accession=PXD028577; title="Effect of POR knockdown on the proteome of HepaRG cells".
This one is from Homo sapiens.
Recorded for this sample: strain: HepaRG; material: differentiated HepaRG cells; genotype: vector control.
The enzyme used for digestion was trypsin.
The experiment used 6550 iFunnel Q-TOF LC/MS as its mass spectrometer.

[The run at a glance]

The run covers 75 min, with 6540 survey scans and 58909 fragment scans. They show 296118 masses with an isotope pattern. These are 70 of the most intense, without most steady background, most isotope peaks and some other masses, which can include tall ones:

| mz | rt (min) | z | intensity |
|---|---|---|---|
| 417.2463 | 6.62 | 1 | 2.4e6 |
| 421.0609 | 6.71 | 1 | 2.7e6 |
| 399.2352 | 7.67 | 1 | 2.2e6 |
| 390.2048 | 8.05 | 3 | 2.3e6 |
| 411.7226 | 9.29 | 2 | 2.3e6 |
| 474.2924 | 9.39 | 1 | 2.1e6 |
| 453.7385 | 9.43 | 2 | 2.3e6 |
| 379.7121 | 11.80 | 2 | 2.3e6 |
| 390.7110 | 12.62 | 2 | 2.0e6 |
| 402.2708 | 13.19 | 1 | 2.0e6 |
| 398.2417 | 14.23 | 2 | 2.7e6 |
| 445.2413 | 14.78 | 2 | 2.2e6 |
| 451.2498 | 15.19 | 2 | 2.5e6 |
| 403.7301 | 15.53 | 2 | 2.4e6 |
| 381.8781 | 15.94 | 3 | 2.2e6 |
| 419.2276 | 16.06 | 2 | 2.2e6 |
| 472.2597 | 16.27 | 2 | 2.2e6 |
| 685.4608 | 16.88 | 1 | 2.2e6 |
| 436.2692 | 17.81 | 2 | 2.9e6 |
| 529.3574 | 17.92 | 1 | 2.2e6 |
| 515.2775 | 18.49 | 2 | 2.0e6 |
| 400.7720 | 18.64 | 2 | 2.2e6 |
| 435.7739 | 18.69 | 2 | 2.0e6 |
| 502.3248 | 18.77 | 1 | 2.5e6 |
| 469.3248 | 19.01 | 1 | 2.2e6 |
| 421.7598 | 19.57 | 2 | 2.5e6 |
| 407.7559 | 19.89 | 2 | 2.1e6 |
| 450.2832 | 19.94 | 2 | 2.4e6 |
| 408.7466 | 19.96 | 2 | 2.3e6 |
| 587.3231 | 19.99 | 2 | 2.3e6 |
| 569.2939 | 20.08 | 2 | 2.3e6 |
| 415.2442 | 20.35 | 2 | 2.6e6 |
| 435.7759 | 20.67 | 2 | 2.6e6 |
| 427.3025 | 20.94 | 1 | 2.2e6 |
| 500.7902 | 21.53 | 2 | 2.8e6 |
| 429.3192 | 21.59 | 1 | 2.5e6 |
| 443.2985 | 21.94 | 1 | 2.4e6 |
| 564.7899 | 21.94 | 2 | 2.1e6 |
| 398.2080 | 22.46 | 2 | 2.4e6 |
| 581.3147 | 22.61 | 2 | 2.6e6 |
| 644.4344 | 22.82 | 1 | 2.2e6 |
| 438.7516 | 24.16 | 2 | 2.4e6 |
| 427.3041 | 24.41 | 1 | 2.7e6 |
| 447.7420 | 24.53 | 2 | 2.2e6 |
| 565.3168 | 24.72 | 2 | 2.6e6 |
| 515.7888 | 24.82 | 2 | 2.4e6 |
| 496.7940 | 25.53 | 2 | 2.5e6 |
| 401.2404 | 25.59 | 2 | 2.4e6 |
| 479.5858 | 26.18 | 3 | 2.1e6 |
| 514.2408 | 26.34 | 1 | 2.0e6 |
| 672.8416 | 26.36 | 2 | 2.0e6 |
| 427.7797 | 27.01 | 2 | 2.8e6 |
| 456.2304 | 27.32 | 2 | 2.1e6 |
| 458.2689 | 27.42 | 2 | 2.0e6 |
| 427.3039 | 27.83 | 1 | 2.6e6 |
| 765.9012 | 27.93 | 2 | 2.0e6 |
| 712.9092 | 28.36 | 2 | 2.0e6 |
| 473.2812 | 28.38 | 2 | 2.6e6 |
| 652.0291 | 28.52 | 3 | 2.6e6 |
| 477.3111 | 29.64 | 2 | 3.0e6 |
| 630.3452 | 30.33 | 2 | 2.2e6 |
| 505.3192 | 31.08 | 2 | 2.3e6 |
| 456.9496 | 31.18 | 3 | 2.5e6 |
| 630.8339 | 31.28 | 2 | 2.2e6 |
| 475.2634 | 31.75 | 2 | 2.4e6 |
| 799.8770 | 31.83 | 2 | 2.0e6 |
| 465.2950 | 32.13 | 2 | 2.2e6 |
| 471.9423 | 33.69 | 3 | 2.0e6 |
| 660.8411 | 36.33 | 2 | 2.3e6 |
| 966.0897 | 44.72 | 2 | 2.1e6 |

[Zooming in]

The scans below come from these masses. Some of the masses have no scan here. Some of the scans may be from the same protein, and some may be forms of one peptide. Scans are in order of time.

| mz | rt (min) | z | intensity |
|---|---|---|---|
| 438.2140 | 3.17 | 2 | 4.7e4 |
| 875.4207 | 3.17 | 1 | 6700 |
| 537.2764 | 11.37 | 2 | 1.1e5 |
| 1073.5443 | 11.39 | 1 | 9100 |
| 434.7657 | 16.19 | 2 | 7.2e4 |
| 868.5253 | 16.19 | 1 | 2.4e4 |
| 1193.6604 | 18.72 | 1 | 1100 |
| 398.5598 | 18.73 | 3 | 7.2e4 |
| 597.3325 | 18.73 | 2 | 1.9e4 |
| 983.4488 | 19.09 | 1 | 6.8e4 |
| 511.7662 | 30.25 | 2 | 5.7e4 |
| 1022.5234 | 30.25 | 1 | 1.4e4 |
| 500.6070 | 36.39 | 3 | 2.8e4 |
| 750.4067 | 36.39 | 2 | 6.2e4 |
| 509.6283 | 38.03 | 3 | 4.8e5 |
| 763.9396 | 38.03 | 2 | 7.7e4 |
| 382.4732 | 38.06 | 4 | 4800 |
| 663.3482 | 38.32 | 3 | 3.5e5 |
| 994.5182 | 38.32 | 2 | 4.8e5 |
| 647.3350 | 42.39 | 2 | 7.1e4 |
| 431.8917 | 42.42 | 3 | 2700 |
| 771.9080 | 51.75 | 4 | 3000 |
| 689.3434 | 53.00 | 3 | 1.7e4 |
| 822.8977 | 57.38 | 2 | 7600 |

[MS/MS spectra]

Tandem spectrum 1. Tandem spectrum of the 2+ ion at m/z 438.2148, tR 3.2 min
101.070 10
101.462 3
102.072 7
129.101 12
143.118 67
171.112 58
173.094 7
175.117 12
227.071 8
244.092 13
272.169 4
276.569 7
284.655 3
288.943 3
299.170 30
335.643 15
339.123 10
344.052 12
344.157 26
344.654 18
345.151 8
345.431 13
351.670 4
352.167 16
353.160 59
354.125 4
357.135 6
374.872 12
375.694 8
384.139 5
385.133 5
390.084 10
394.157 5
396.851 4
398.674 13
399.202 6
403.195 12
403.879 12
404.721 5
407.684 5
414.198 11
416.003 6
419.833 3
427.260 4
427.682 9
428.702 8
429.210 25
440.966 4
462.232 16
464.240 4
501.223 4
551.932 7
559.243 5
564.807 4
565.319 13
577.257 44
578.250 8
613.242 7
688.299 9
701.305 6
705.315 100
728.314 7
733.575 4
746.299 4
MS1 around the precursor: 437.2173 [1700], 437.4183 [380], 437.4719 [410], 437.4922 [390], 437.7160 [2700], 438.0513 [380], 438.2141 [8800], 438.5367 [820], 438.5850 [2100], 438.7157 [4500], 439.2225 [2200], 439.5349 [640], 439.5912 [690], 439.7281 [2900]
Fragment annotation: 175.117 -> y1 +R, 462.232 -> y4 +SAE, 577.257 -> y5 +D, 705.315 -> y6 +Q, 353.160 -> y6²⁺, 171.112 -> b2 +AV, 299.170 -> b3 +Q, 414.198 -> b4 +D, 501.223 -> b5 +S, 701.305 -> b7 +AE, 559.243 -> y5-H2O, 688.299 -> y6-NH3, 344.157 -> y6-H2O²⁺, 143.118 -> a2, 429.210 -> prec-H2O²⁺, 244.092 -> internal QD, 101.070 -> imm Q
Possible identities:
1. AVQDSAER (0.99)
Source protein: Periplakin (PPL, O60437)

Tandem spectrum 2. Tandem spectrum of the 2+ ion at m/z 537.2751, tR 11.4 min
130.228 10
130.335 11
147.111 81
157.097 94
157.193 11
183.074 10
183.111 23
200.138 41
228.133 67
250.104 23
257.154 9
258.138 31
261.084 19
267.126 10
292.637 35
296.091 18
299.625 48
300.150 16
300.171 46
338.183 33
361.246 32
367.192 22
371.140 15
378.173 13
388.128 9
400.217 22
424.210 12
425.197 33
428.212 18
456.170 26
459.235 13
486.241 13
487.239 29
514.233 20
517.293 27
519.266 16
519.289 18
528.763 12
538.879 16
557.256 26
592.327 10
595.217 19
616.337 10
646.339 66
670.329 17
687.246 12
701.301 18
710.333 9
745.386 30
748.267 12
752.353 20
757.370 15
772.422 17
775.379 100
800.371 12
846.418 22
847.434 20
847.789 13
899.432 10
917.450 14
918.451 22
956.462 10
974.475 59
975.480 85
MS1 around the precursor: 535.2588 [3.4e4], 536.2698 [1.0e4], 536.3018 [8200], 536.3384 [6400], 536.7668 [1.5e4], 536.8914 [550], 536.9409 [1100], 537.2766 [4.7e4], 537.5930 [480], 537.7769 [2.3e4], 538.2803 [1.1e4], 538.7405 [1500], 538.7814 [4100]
Fragment annotation: 147.111 -> y1 +K, 517.293 -> y4 +ELQ, 646.339 -> y5 +E, 775.379 -> y6 +E, 846.418 -> y7 +A, 917.450 -> y8 +A, 459.235 -> y8²⁺, 974.475 -> y9 +G, 157.097 -> b2 +VG, 228.133 -> b3 +A, 428.212 -> b5 +AE, 557.256 -> b6 +E, 757.370 -> y6-H2O, 899.432 -> y8-H2O, 956.462 -> y9-H2O, 200.138 -> a3, 400.217 -> a5, 528.763 -> prec-NH3²⁺
Possible identities:
1. VGAAEEELQK (0.99)
Source protein: Ribosome-binding protein 1 (RRBP1, Q9P2E9)

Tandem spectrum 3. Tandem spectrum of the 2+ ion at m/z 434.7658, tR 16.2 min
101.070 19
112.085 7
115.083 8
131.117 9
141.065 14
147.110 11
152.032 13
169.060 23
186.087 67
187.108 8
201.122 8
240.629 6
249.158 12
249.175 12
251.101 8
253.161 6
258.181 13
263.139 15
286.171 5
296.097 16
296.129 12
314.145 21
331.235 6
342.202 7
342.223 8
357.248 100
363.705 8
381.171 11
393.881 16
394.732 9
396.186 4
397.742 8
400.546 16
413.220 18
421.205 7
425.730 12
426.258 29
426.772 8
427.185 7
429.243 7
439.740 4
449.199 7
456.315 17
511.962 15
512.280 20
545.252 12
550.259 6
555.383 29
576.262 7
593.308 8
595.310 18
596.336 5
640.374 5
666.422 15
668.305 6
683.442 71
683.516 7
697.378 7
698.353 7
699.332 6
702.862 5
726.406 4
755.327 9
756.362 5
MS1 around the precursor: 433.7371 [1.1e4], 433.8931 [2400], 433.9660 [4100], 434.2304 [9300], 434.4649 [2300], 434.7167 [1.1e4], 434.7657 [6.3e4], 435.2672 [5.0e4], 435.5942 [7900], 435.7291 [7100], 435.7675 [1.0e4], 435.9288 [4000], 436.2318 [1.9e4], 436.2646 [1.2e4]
Fragment annotation: 147.110 -> y1 +K, 357.248 -> y3 +PL, 456.315 -> y4 +V, 555.383 -> y5 +V, 683.442 -> y6 +Q, 342.223 -> y6²⁺, 186.087 -> b2 +GQ, 314.145 -> b3 +Q, 512.280 -> b5 +VV, 397.742 -> y7-NH3²⁺, 169.060 -> b2-NH3, 396.186 -> b4-NH3, 101.070 -> imm Q
Possible identities:
1. GQQVVPLK (0.99)
Source protein: Periplakin (PPL, O60437)

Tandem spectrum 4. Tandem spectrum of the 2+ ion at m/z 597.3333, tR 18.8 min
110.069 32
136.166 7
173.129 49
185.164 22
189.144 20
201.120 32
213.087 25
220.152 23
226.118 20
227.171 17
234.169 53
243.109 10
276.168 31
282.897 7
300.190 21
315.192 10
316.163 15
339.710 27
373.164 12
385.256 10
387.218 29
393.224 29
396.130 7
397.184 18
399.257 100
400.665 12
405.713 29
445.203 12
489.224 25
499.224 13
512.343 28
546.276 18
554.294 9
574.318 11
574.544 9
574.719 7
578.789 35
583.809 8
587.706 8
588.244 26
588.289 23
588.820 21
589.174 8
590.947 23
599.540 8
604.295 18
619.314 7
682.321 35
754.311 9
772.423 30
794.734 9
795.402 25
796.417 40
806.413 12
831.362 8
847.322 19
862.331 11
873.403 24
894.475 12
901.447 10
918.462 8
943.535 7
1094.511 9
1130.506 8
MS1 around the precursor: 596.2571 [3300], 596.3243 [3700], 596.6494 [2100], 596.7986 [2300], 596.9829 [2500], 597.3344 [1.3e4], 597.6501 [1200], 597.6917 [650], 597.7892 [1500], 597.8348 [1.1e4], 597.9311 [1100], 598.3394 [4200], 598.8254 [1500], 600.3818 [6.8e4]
Fragment annotation: 682.321 -> y6, 795.402 -> y7 +I, 894.475 -> y8 +V, 201.120 -> b2 +SI, 300.190 -> b3 +V, 399.257 -> b4 +V, 512.343 -> b5 +I, 316.163 -> y3-NH3, 173.129 -> a2, 588.820 -> prec-NH3²⁺, 110.069 -> imm H
Possible identities:
1. SIVVIHPDTGR (0.90)
Source protein: Periplakin (PPL, O60437)

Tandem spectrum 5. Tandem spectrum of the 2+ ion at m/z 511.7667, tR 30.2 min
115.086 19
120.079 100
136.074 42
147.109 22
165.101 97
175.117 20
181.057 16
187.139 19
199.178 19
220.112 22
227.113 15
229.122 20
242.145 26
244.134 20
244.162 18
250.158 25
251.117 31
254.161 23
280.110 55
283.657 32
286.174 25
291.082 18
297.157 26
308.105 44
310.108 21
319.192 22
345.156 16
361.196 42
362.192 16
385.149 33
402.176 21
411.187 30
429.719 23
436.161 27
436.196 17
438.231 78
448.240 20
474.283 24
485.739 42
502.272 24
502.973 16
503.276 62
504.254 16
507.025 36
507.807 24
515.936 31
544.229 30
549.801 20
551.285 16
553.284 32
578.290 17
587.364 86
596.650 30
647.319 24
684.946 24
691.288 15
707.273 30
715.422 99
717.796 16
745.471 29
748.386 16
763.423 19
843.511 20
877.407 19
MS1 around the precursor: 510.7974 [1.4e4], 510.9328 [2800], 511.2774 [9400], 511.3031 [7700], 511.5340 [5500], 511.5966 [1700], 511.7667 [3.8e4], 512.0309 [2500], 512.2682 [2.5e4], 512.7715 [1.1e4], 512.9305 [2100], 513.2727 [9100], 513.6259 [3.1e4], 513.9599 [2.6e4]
Fragment annotation: 175.117 -> y1 +R, 361.196 -> y2 +W, 474.283 -> y3 +L, 587.364 -> y4 +L, 715.422 -> y5 +Q, 438.231 -> y6²⁺ +C(cam), 308.105 -> b2 +FC(cam), 436.161 -> b3 +Q, 429.719 -> y6-NH3²⁺, 280.110 -> a2, 402.176 -> internal C(cam)QL, 120.079 -> imm F
Possible identities:
1. FC(cam)QLLWR (0.99)
Source protein: Eukaryotic translation initiation factor 3 subunit B (EIF3B, P55884)

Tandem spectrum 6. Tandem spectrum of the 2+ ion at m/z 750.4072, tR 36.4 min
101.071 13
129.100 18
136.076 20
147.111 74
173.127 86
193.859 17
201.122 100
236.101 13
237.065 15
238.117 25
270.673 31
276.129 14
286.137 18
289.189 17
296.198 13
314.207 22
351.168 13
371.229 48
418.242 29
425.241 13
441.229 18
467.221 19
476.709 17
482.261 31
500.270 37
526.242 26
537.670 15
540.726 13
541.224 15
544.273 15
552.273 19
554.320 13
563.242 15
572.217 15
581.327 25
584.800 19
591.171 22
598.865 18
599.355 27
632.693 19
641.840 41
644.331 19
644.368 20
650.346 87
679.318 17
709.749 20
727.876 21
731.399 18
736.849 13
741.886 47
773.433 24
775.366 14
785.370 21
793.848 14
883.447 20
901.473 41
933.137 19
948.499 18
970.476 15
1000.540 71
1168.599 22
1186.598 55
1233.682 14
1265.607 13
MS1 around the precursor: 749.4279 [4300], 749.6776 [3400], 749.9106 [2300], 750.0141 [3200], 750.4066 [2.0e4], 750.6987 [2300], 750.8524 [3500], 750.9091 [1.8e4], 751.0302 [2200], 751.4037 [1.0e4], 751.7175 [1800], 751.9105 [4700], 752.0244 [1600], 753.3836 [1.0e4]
Fragment annotation: 147.111 -> y1 +K, 289.189 -> y3 +AA, 644.368 -> y6 +NLQ, 901.473 -> y8 +EQ, 1000.540 -> y9 +V, 1186.598 -> y11 +GE, 650.346 -> y12²⁺ +L, 201.122 -> b2 +SL, 314.207 -> b3 +L, 371.229 -> b4 +G, 500.270 -> b5 +E, 970.476 -> b9, 883.447 -> y8-H2O, 1168.599 -> y11-H2O, 584.800 -> y11-H2O²⁺, 641.840 -> y12-NH3²⁺, 296.198 -> b3-H2O, 482.261 -> b5-H2O, 581.327 -> b6-H2O, 173.127 -> a2, 741.886 -> prec-NH3²⁺, 286.137 -> internal GEV, 101.071 -> imm Q
Possible identities:
1. SLLGEVEQNLQAAK (0.99)
Source protein: Periplakin (PPL, O60437)

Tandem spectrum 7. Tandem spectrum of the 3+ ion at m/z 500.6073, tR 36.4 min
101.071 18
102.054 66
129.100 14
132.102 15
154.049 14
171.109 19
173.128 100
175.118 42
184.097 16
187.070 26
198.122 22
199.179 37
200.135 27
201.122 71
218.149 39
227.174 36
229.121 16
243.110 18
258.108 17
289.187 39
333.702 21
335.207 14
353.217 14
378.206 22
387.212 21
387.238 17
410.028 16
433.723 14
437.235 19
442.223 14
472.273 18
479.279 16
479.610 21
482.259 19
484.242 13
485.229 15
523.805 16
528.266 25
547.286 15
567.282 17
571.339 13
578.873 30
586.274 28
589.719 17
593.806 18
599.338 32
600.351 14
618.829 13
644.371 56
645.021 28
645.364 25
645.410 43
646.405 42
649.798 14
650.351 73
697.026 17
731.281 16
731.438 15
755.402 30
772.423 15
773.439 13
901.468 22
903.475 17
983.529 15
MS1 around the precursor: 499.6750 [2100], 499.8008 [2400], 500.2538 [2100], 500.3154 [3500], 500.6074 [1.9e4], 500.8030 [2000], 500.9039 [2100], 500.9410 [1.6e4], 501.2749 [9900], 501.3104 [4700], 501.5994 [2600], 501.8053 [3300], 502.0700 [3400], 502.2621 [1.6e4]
Same neutral mass as scan 6, at another charge and at about the same time. The peaks in common include that scan's b2, y3, y6, y8 and y12²⁺.
Fragment annotation: 218.149 -> y2 +AK, 289.187 -> y3 +A, 644.371 -> y6 +NLQ, 772.423 -> y7 +Q, 901.468 -> y8 +E, 593.806 -> y11²⁺ +GEV, 650.351 -> y12²⁺ +L, 201.122 -> b2 +SL, 599.338 -> b6, 755.402 -> y7-NH3, 378.206 -> y7-NH3²⁺, 353.217 -> b4-H2O, 482.259 -> b5-H2O, 173.128 -> a2, 101.071 -> imm Q, 102.054 -> imm E
Possible identities:
1. SLLGEVEQNLQAAK (0.99)
Source protein: Periplakin (PPL, O60437)

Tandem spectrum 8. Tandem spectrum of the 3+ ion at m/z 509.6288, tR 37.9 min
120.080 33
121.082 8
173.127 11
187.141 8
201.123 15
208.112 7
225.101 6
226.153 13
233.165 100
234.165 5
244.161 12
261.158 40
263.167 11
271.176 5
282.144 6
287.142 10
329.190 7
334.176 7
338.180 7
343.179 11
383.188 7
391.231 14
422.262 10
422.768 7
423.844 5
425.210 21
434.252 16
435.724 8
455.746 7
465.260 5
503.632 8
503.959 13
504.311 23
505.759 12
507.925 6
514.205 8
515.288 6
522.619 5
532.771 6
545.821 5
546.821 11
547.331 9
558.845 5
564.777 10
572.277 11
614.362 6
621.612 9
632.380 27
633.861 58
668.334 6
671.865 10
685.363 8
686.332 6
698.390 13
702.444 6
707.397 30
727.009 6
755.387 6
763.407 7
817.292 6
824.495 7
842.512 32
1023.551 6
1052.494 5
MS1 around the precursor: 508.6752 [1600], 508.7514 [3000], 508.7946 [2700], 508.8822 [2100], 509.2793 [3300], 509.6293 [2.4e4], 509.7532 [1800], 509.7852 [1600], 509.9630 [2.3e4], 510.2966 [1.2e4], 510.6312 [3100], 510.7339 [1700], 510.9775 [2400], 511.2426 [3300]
Fragment annotation: 244.161 -> y2 +PK, 391.231 -> y3 +F, 504.311 -> y4 +L, 632.380 -> y5 +Q, 842.512 -> y7 +PI, 546.821 -> y9²⁺ +HL, 633.861 -> y11²⁺ +SS, 707.397 -> y12²⁺ +F, 261.158 -> b2 +LF, 572.277 -> b5 +SSH, 685.363 -> b6 +L, 343.179 -> b6²⁺, 1023.551 -> b9 +PIQ, 226.153 -> y2-H2O, 698.390 -> y12-H2O²⁺, 334.176 -> b6-H2O²⁺, 233.165 -> a2, 503.632 -> prec-H2O³⁺, 503.959 -> prec-NH3³⁺, 338.180 -> internal SHL, 425.210 -> internal SSHL, 120.080 -> imm F, 121.082 -> imm F isotope
Possible identities:
1. LFSSHLPIQLFPK (0.99)
Source protein: Sulfotransferase 2A1 (SULT2A1, Q06520)

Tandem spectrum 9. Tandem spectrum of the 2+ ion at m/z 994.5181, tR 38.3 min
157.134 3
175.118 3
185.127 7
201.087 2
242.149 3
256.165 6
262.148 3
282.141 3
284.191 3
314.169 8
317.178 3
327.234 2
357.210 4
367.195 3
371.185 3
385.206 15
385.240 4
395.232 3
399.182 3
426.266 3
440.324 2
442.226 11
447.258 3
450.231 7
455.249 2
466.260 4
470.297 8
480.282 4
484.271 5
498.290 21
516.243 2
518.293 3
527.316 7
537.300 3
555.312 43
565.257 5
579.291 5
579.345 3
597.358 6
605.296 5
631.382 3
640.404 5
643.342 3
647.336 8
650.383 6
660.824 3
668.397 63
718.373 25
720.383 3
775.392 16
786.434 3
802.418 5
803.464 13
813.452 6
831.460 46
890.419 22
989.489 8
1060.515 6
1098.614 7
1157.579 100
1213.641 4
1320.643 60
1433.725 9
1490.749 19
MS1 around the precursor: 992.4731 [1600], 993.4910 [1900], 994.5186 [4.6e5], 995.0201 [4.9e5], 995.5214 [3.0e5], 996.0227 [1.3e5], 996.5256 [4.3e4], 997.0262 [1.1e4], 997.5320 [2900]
Fragment annotation: 175.118 -> y1 +R, 262.148 -> y2 +S, 450.231 -> y4 +ST, 565.257 -> y5 +D, 775.392 -> y7 +PL, 890.419 -> y8 +D, 989.489 -> y9 +V, 1060.515 -> y10 +A, 1157.579 -> y11 +P, 579.291 -> y11²⁺, 1320.643 -> y12 +Y, 660.824 -> y12²⁺, 1433.725 -> y13 +I, 1490.749 -> y14 +G, 802.418 -> y15²⁺ +L, 185.127 -> b2 +AI, 256.165 -> b3 +A, 385.206 -> b4 +E, 498.290 -> b5 +L, 555.312 -> b6 +G, 668.397 -> b7 +I, 831.460 -> b8 +Y, 1098.614 -> b11 +PAV, 1213.641 -> b12 +D, 367.195 -> b4-H2O, 480.282 -> b5-H2O, 537.300 -> b6-H2O, 650.383 -> b7-H2O, 813.452 -> b8-H2O, 157.134 -> a2, 357.210 -> a4, 470.297 -> a5, 527.316 -> a6, 640.404 -> a7, 803.464 -> a8, 201.087 -> internal AE, 314.169 -> internal IAE, 447.258 -> internal LGIY
Possible identities:
1. AIAELGIYPAVDPLDSTSR (0.99)
Source protein: ATP synthase F(1) complex subunit beta, mitochondrial (ATP5F1B, P06576)

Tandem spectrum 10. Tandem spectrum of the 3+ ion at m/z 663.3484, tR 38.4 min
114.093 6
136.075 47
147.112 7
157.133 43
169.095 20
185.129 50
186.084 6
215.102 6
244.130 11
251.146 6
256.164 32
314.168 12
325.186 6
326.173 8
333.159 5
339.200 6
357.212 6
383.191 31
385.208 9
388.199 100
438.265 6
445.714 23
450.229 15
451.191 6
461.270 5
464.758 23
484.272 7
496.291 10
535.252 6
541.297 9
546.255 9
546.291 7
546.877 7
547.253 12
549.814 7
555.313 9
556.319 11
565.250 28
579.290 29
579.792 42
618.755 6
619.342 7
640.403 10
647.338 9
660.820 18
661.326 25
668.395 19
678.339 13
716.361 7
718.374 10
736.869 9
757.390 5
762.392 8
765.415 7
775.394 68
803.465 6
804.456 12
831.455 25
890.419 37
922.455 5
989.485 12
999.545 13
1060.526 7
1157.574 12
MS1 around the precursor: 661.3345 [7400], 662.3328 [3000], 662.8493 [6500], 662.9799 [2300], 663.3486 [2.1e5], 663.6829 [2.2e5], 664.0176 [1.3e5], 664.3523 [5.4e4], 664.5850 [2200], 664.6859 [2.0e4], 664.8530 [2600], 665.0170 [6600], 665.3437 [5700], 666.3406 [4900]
Same neutral mass as scan 9, in a different charge state and at about the same time. Shared peaks include scan 9's y5, y7, y8, y9, y10, y11, y11²⁺ and y12²⁺.
Fragment annotation: 450.229 -> y4, 565.250 -> y5 +D, 678.339 -> y6 +L, 775.394 -> y7 +P, 388.199 -> y7²⁺, 890.419 -> y8 +D, 445.714 -> y8²⁺, 989.485 -> y9 +V, 1060.526 -> y10 +A, 1157.574 -> y11 +P, 579.290 -> y11²⁺, 660.820 -> y12²⁺ +Y, 185.129 -> b2 +AI, 256.164 -> b3 +A, 385.208 -> b4 +E, 555.313 -> b6 +LG, 668.395 -> b7 +I, 831.455 -> b8 +Y, 999.545 -> b10 +PA, 757.390 -> y7-H2O, 736.869 -> y14-H2O²⁺, 157.133 -> a2, 357.212 -> a4, 640.403 -> a7, 803.465 -> a8, 169.095 -> internal PA, 215.102 -> internal VD, 314.168 -> internal IAE, 383.191 -> internal PAVD, 136.075 -> imm Y, 661.326 -> y12²⁺ isotope
Possible identities:
1. AIAELGIYPAVDPLDSTSR (0.99)
Source protein: ATP synthase F(1) complex subunit beta, mitochondrial (ATP5F1B, P06576)

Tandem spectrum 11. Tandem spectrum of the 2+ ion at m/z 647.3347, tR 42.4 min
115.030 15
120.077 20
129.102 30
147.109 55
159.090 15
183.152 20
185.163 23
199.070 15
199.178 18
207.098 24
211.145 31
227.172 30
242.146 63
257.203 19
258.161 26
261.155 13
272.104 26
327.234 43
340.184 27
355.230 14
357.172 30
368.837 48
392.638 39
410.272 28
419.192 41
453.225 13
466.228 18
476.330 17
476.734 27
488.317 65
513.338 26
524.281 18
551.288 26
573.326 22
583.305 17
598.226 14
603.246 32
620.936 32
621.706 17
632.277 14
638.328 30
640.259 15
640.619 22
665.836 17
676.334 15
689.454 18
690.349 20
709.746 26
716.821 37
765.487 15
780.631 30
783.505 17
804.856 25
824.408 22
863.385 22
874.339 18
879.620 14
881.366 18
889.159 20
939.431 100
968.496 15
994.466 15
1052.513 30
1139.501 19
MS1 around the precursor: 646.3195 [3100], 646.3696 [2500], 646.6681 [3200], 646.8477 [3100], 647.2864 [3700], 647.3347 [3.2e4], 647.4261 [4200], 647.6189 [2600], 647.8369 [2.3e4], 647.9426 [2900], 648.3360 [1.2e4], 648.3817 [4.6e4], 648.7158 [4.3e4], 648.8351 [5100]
Fragment annotation: 147.109 -> y1 +K, 524.281 -> y4 +MFV, 638.328 -> y5 +N, 824.408 -> y6 +W, 939.431 -> y7 +D, 1052.513 -> y8 +I, 583.305 -> y9²⁺ +L, 242.146 -> b3 +AGL, 355.230 -> b4 +I, 129.102 -> y1-H2O, 327.234 -> a4, 120.077 -> imm F, 159.090 -> imm W
Possible identities:
1. AGLIDWNMFVK (0.99)
Source protein: Periplakin (PPL, O60437)

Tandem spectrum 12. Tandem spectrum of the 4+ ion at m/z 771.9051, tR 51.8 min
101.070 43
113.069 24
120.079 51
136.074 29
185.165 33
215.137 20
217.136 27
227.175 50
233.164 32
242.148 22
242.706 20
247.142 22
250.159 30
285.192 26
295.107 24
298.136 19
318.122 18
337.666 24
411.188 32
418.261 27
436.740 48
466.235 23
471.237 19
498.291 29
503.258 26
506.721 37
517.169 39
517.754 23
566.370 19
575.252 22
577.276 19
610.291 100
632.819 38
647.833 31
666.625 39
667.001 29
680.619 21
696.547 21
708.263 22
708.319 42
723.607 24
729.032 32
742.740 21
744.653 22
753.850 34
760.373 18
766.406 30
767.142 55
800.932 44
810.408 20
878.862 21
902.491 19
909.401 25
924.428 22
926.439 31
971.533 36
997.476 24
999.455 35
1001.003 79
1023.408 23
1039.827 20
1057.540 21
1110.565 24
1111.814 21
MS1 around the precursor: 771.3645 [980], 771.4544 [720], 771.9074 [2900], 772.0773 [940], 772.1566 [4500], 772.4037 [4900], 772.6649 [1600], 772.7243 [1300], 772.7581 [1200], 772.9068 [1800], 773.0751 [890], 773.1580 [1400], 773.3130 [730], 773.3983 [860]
Fragment annotation: 466.235 -> y3 +QYR, 610.291 -> y5 +GS, 810.408 -> y7 +SL, 1001.003 -> y19²⁺, 1057.540 -> y20²⁺ +I, 227.175 -> b2 +LI, 971.533 -> b9, 411.188 -> internal PPTD, 101.070 -> imm Q, 120.079 -> imm F, 136.074 -> imm Y
Possible identities:
1. LIAPAVC(cam)FVIPPTDPEALALADSLGSQYR (0.60)
Source protein: Periplakin (PPL, O60437), if the peptide is right

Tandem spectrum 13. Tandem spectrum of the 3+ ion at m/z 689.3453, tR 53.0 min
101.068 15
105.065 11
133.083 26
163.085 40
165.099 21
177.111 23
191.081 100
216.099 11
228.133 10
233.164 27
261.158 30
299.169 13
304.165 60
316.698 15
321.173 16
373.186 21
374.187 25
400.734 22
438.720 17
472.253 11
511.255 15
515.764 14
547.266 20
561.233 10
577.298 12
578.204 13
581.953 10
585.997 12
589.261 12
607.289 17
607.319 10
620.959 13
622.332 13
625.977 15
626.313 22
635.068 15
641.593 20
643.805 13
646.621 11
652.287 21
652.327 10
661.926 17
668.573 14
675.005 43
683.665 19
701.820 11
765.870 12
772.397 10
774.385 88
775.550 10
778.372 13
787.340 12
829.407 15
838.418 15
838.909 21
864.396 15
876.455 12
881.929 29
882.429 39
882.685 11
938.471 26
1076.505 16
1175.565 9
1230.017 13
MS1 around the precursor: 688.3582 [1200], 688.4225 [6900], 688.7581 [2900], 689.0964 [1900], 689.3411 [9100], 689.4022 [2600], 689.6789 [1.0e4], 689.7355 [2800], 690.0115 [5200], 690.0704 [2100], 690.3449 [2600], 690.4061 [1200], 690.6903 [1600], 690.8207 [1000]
Fragment annotation: 876.455 -> y8, 438.720 -> y8²⁺, 1076.505 -> y10 +AE, 1175.565 -> y11 +V, 652.327 -> y12²⁺ +Q, 774.385 -> y14²⁺ +PF, 838.418 -> y15²⁺ +Q, 881.929 -> y16²⁺ +S, 938.471 -> y17²⁺ +L, 191.081 -> b1 +(carb)-F, 304.165 -> b2 +L, 643.805 -> y12-NH3²⁺, 765.870 -> y14-NH3²⁺, 829.407 -> y15-H2O²⁺, 373.186 -> b3-H2O, 163.085 -> a1, 683.665 -> prec-NH3³⁺, 299.169 -> internal QVA, 472.253 -> internal PFQV, 882.429 -> y16²⁺ isotope
Possible identities:
1. (carb)-FLSQPFQVAEVFTGHMGK (0.40)
Source protein: ATP synthase F(1) complex subunit beta, mitochondrial (ATP5F1B, P06576), if the peptide is right

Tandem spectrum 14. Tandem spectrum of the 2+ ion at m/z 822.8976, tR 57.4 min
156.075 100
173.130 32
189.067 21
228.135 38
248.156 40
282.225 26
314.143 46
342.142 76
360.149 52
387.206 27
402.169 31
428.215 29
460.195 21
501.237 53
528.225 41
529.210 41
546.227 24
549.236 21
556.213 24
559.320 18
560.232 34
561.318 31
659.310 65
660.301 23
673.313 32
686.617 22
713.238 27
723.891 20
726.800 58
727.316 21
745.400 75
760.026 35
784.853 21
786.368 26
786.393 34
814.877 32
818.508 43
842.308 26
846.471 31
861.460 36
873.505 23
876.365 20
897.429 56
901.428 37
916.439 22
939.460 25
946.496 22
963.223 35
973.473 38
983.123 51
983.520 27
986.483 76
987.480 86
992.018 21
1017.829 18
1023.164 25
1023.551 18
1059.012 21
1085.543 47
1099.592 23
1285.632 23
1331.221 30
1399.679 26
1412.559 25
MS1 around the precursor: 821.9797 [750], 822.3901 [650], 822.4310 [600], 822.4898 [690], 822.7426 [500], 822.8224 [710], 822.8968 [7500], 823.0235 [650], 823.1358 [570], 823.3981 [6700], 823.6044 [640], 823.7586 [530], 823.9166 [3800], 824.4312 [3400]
Fragment annotation: 156.075 -> y1 +H, 560.232 -> y4 +C(cam)LM, 673.313 -> y5 +L, 786.393 -> y6 +I, 986.483 -> y8 +AE, 1285.632 -> y10 +WL, 1399.679 -> y11 +N, 360.149 -> b4, 546.227 -> b5 +W, 659.310 -> b6 +L, 1085.543 -> b10, 897.429 -> y7-H2O, 342.142 -> b4-H2O, 528.225 -> b5-H2O, 387.206 -> internal ILC(cam), 987.480 -> y8 isotope
Possible identities:
1. SGTNWLAEILC(cam)LMH (0.99)
Source protein: Sulfotransferase 2A1 (SULT2A1, Q06520)

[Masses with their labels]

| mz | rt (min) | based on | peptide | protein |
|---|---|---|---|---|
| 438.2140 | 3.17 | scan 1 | AVQDSAER | PPL |
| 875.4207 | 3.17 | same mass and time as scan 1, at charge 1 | AVQDSAER | PPL |
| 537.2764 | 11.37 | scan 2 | VGAAEEELQK | RRBP1 |
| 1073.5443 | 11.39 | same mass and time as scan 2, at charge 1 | VGAAEEELQK | RRBP1 |
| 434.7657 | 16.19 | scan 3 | GQQVVPLK | PPL |
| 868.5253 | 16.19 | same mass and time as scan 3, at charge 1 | GQQVVPLK | PPL |
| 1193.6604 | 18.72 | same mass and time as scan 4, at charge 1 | SIVVIHPDTGR | PPL |
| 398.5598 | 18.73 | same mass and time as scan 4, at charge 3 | SIVVIHPDTGR | PPL |
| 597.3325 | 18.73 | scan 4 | SIVVIHPDTGR | PPL |
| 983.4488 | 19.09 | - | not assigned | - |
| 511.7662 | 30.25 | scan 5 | FC(cam)QLLWR | EIF3B |
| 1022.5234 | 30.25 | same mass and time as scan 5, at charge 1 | FC(cam)QLLWR | EIF3B |
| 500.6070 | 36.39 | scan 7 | SLLGEVEQNLQAAK | PPL |
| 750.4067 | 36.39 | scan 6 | SLLGEVEQNLQAAK | PPL |
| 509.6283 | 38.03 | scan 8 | LFSSHLPIQLFPK | SULT2A1 |
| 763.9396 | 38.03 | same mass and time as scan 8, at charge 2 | LFSSHLPIQLFPK | SULT2A1 |
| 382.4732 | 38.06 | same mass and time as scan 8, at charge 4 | LFSSHLPIQLFPK | SULT2A1 |
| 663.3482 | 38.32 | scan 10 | AIAELGIYPAVDPLDSTSR | ATP5F1B |
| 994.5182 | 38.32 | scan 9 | AIAELGIYPAVDPLDSTSR | ATP5F1B |
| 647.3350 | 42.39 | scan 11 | AGLIDWNMFVK | PPL |
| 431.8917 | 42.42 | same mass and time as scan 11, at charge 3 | AGLIDWNMFVK | PPL |
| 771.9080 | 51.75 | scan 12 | LIAPAVC(cam)FVIPPTDPEALALADSLGSQYR (uncertain) | PPL, if the peptide is right |
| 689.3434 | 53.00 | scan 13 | (carb)-FLSQPFQVAEVFTGHMGK (only a guess) | ATP5F1B, if the peptide is right |
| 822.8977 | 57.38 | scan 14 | SGTNWLAEILC(cam)LMH | SULT2A1 |

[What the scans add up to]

- Scans 1, 3, 4, 6, 7 and 11: 5 peptides of Periplakin (PPL, O60437). These scans cover residues 385-392, 538-545, 667-680, 1657-1667 and 1677-1687 of its 1756 residues. Scan 12 may belong here too.
- Scans 8 and 14: 2 peptides of Sulfotransferase 2A1 (SULT2A1, Q06520). These scans cover residues 45-58 and 95-107 of its 285 residues.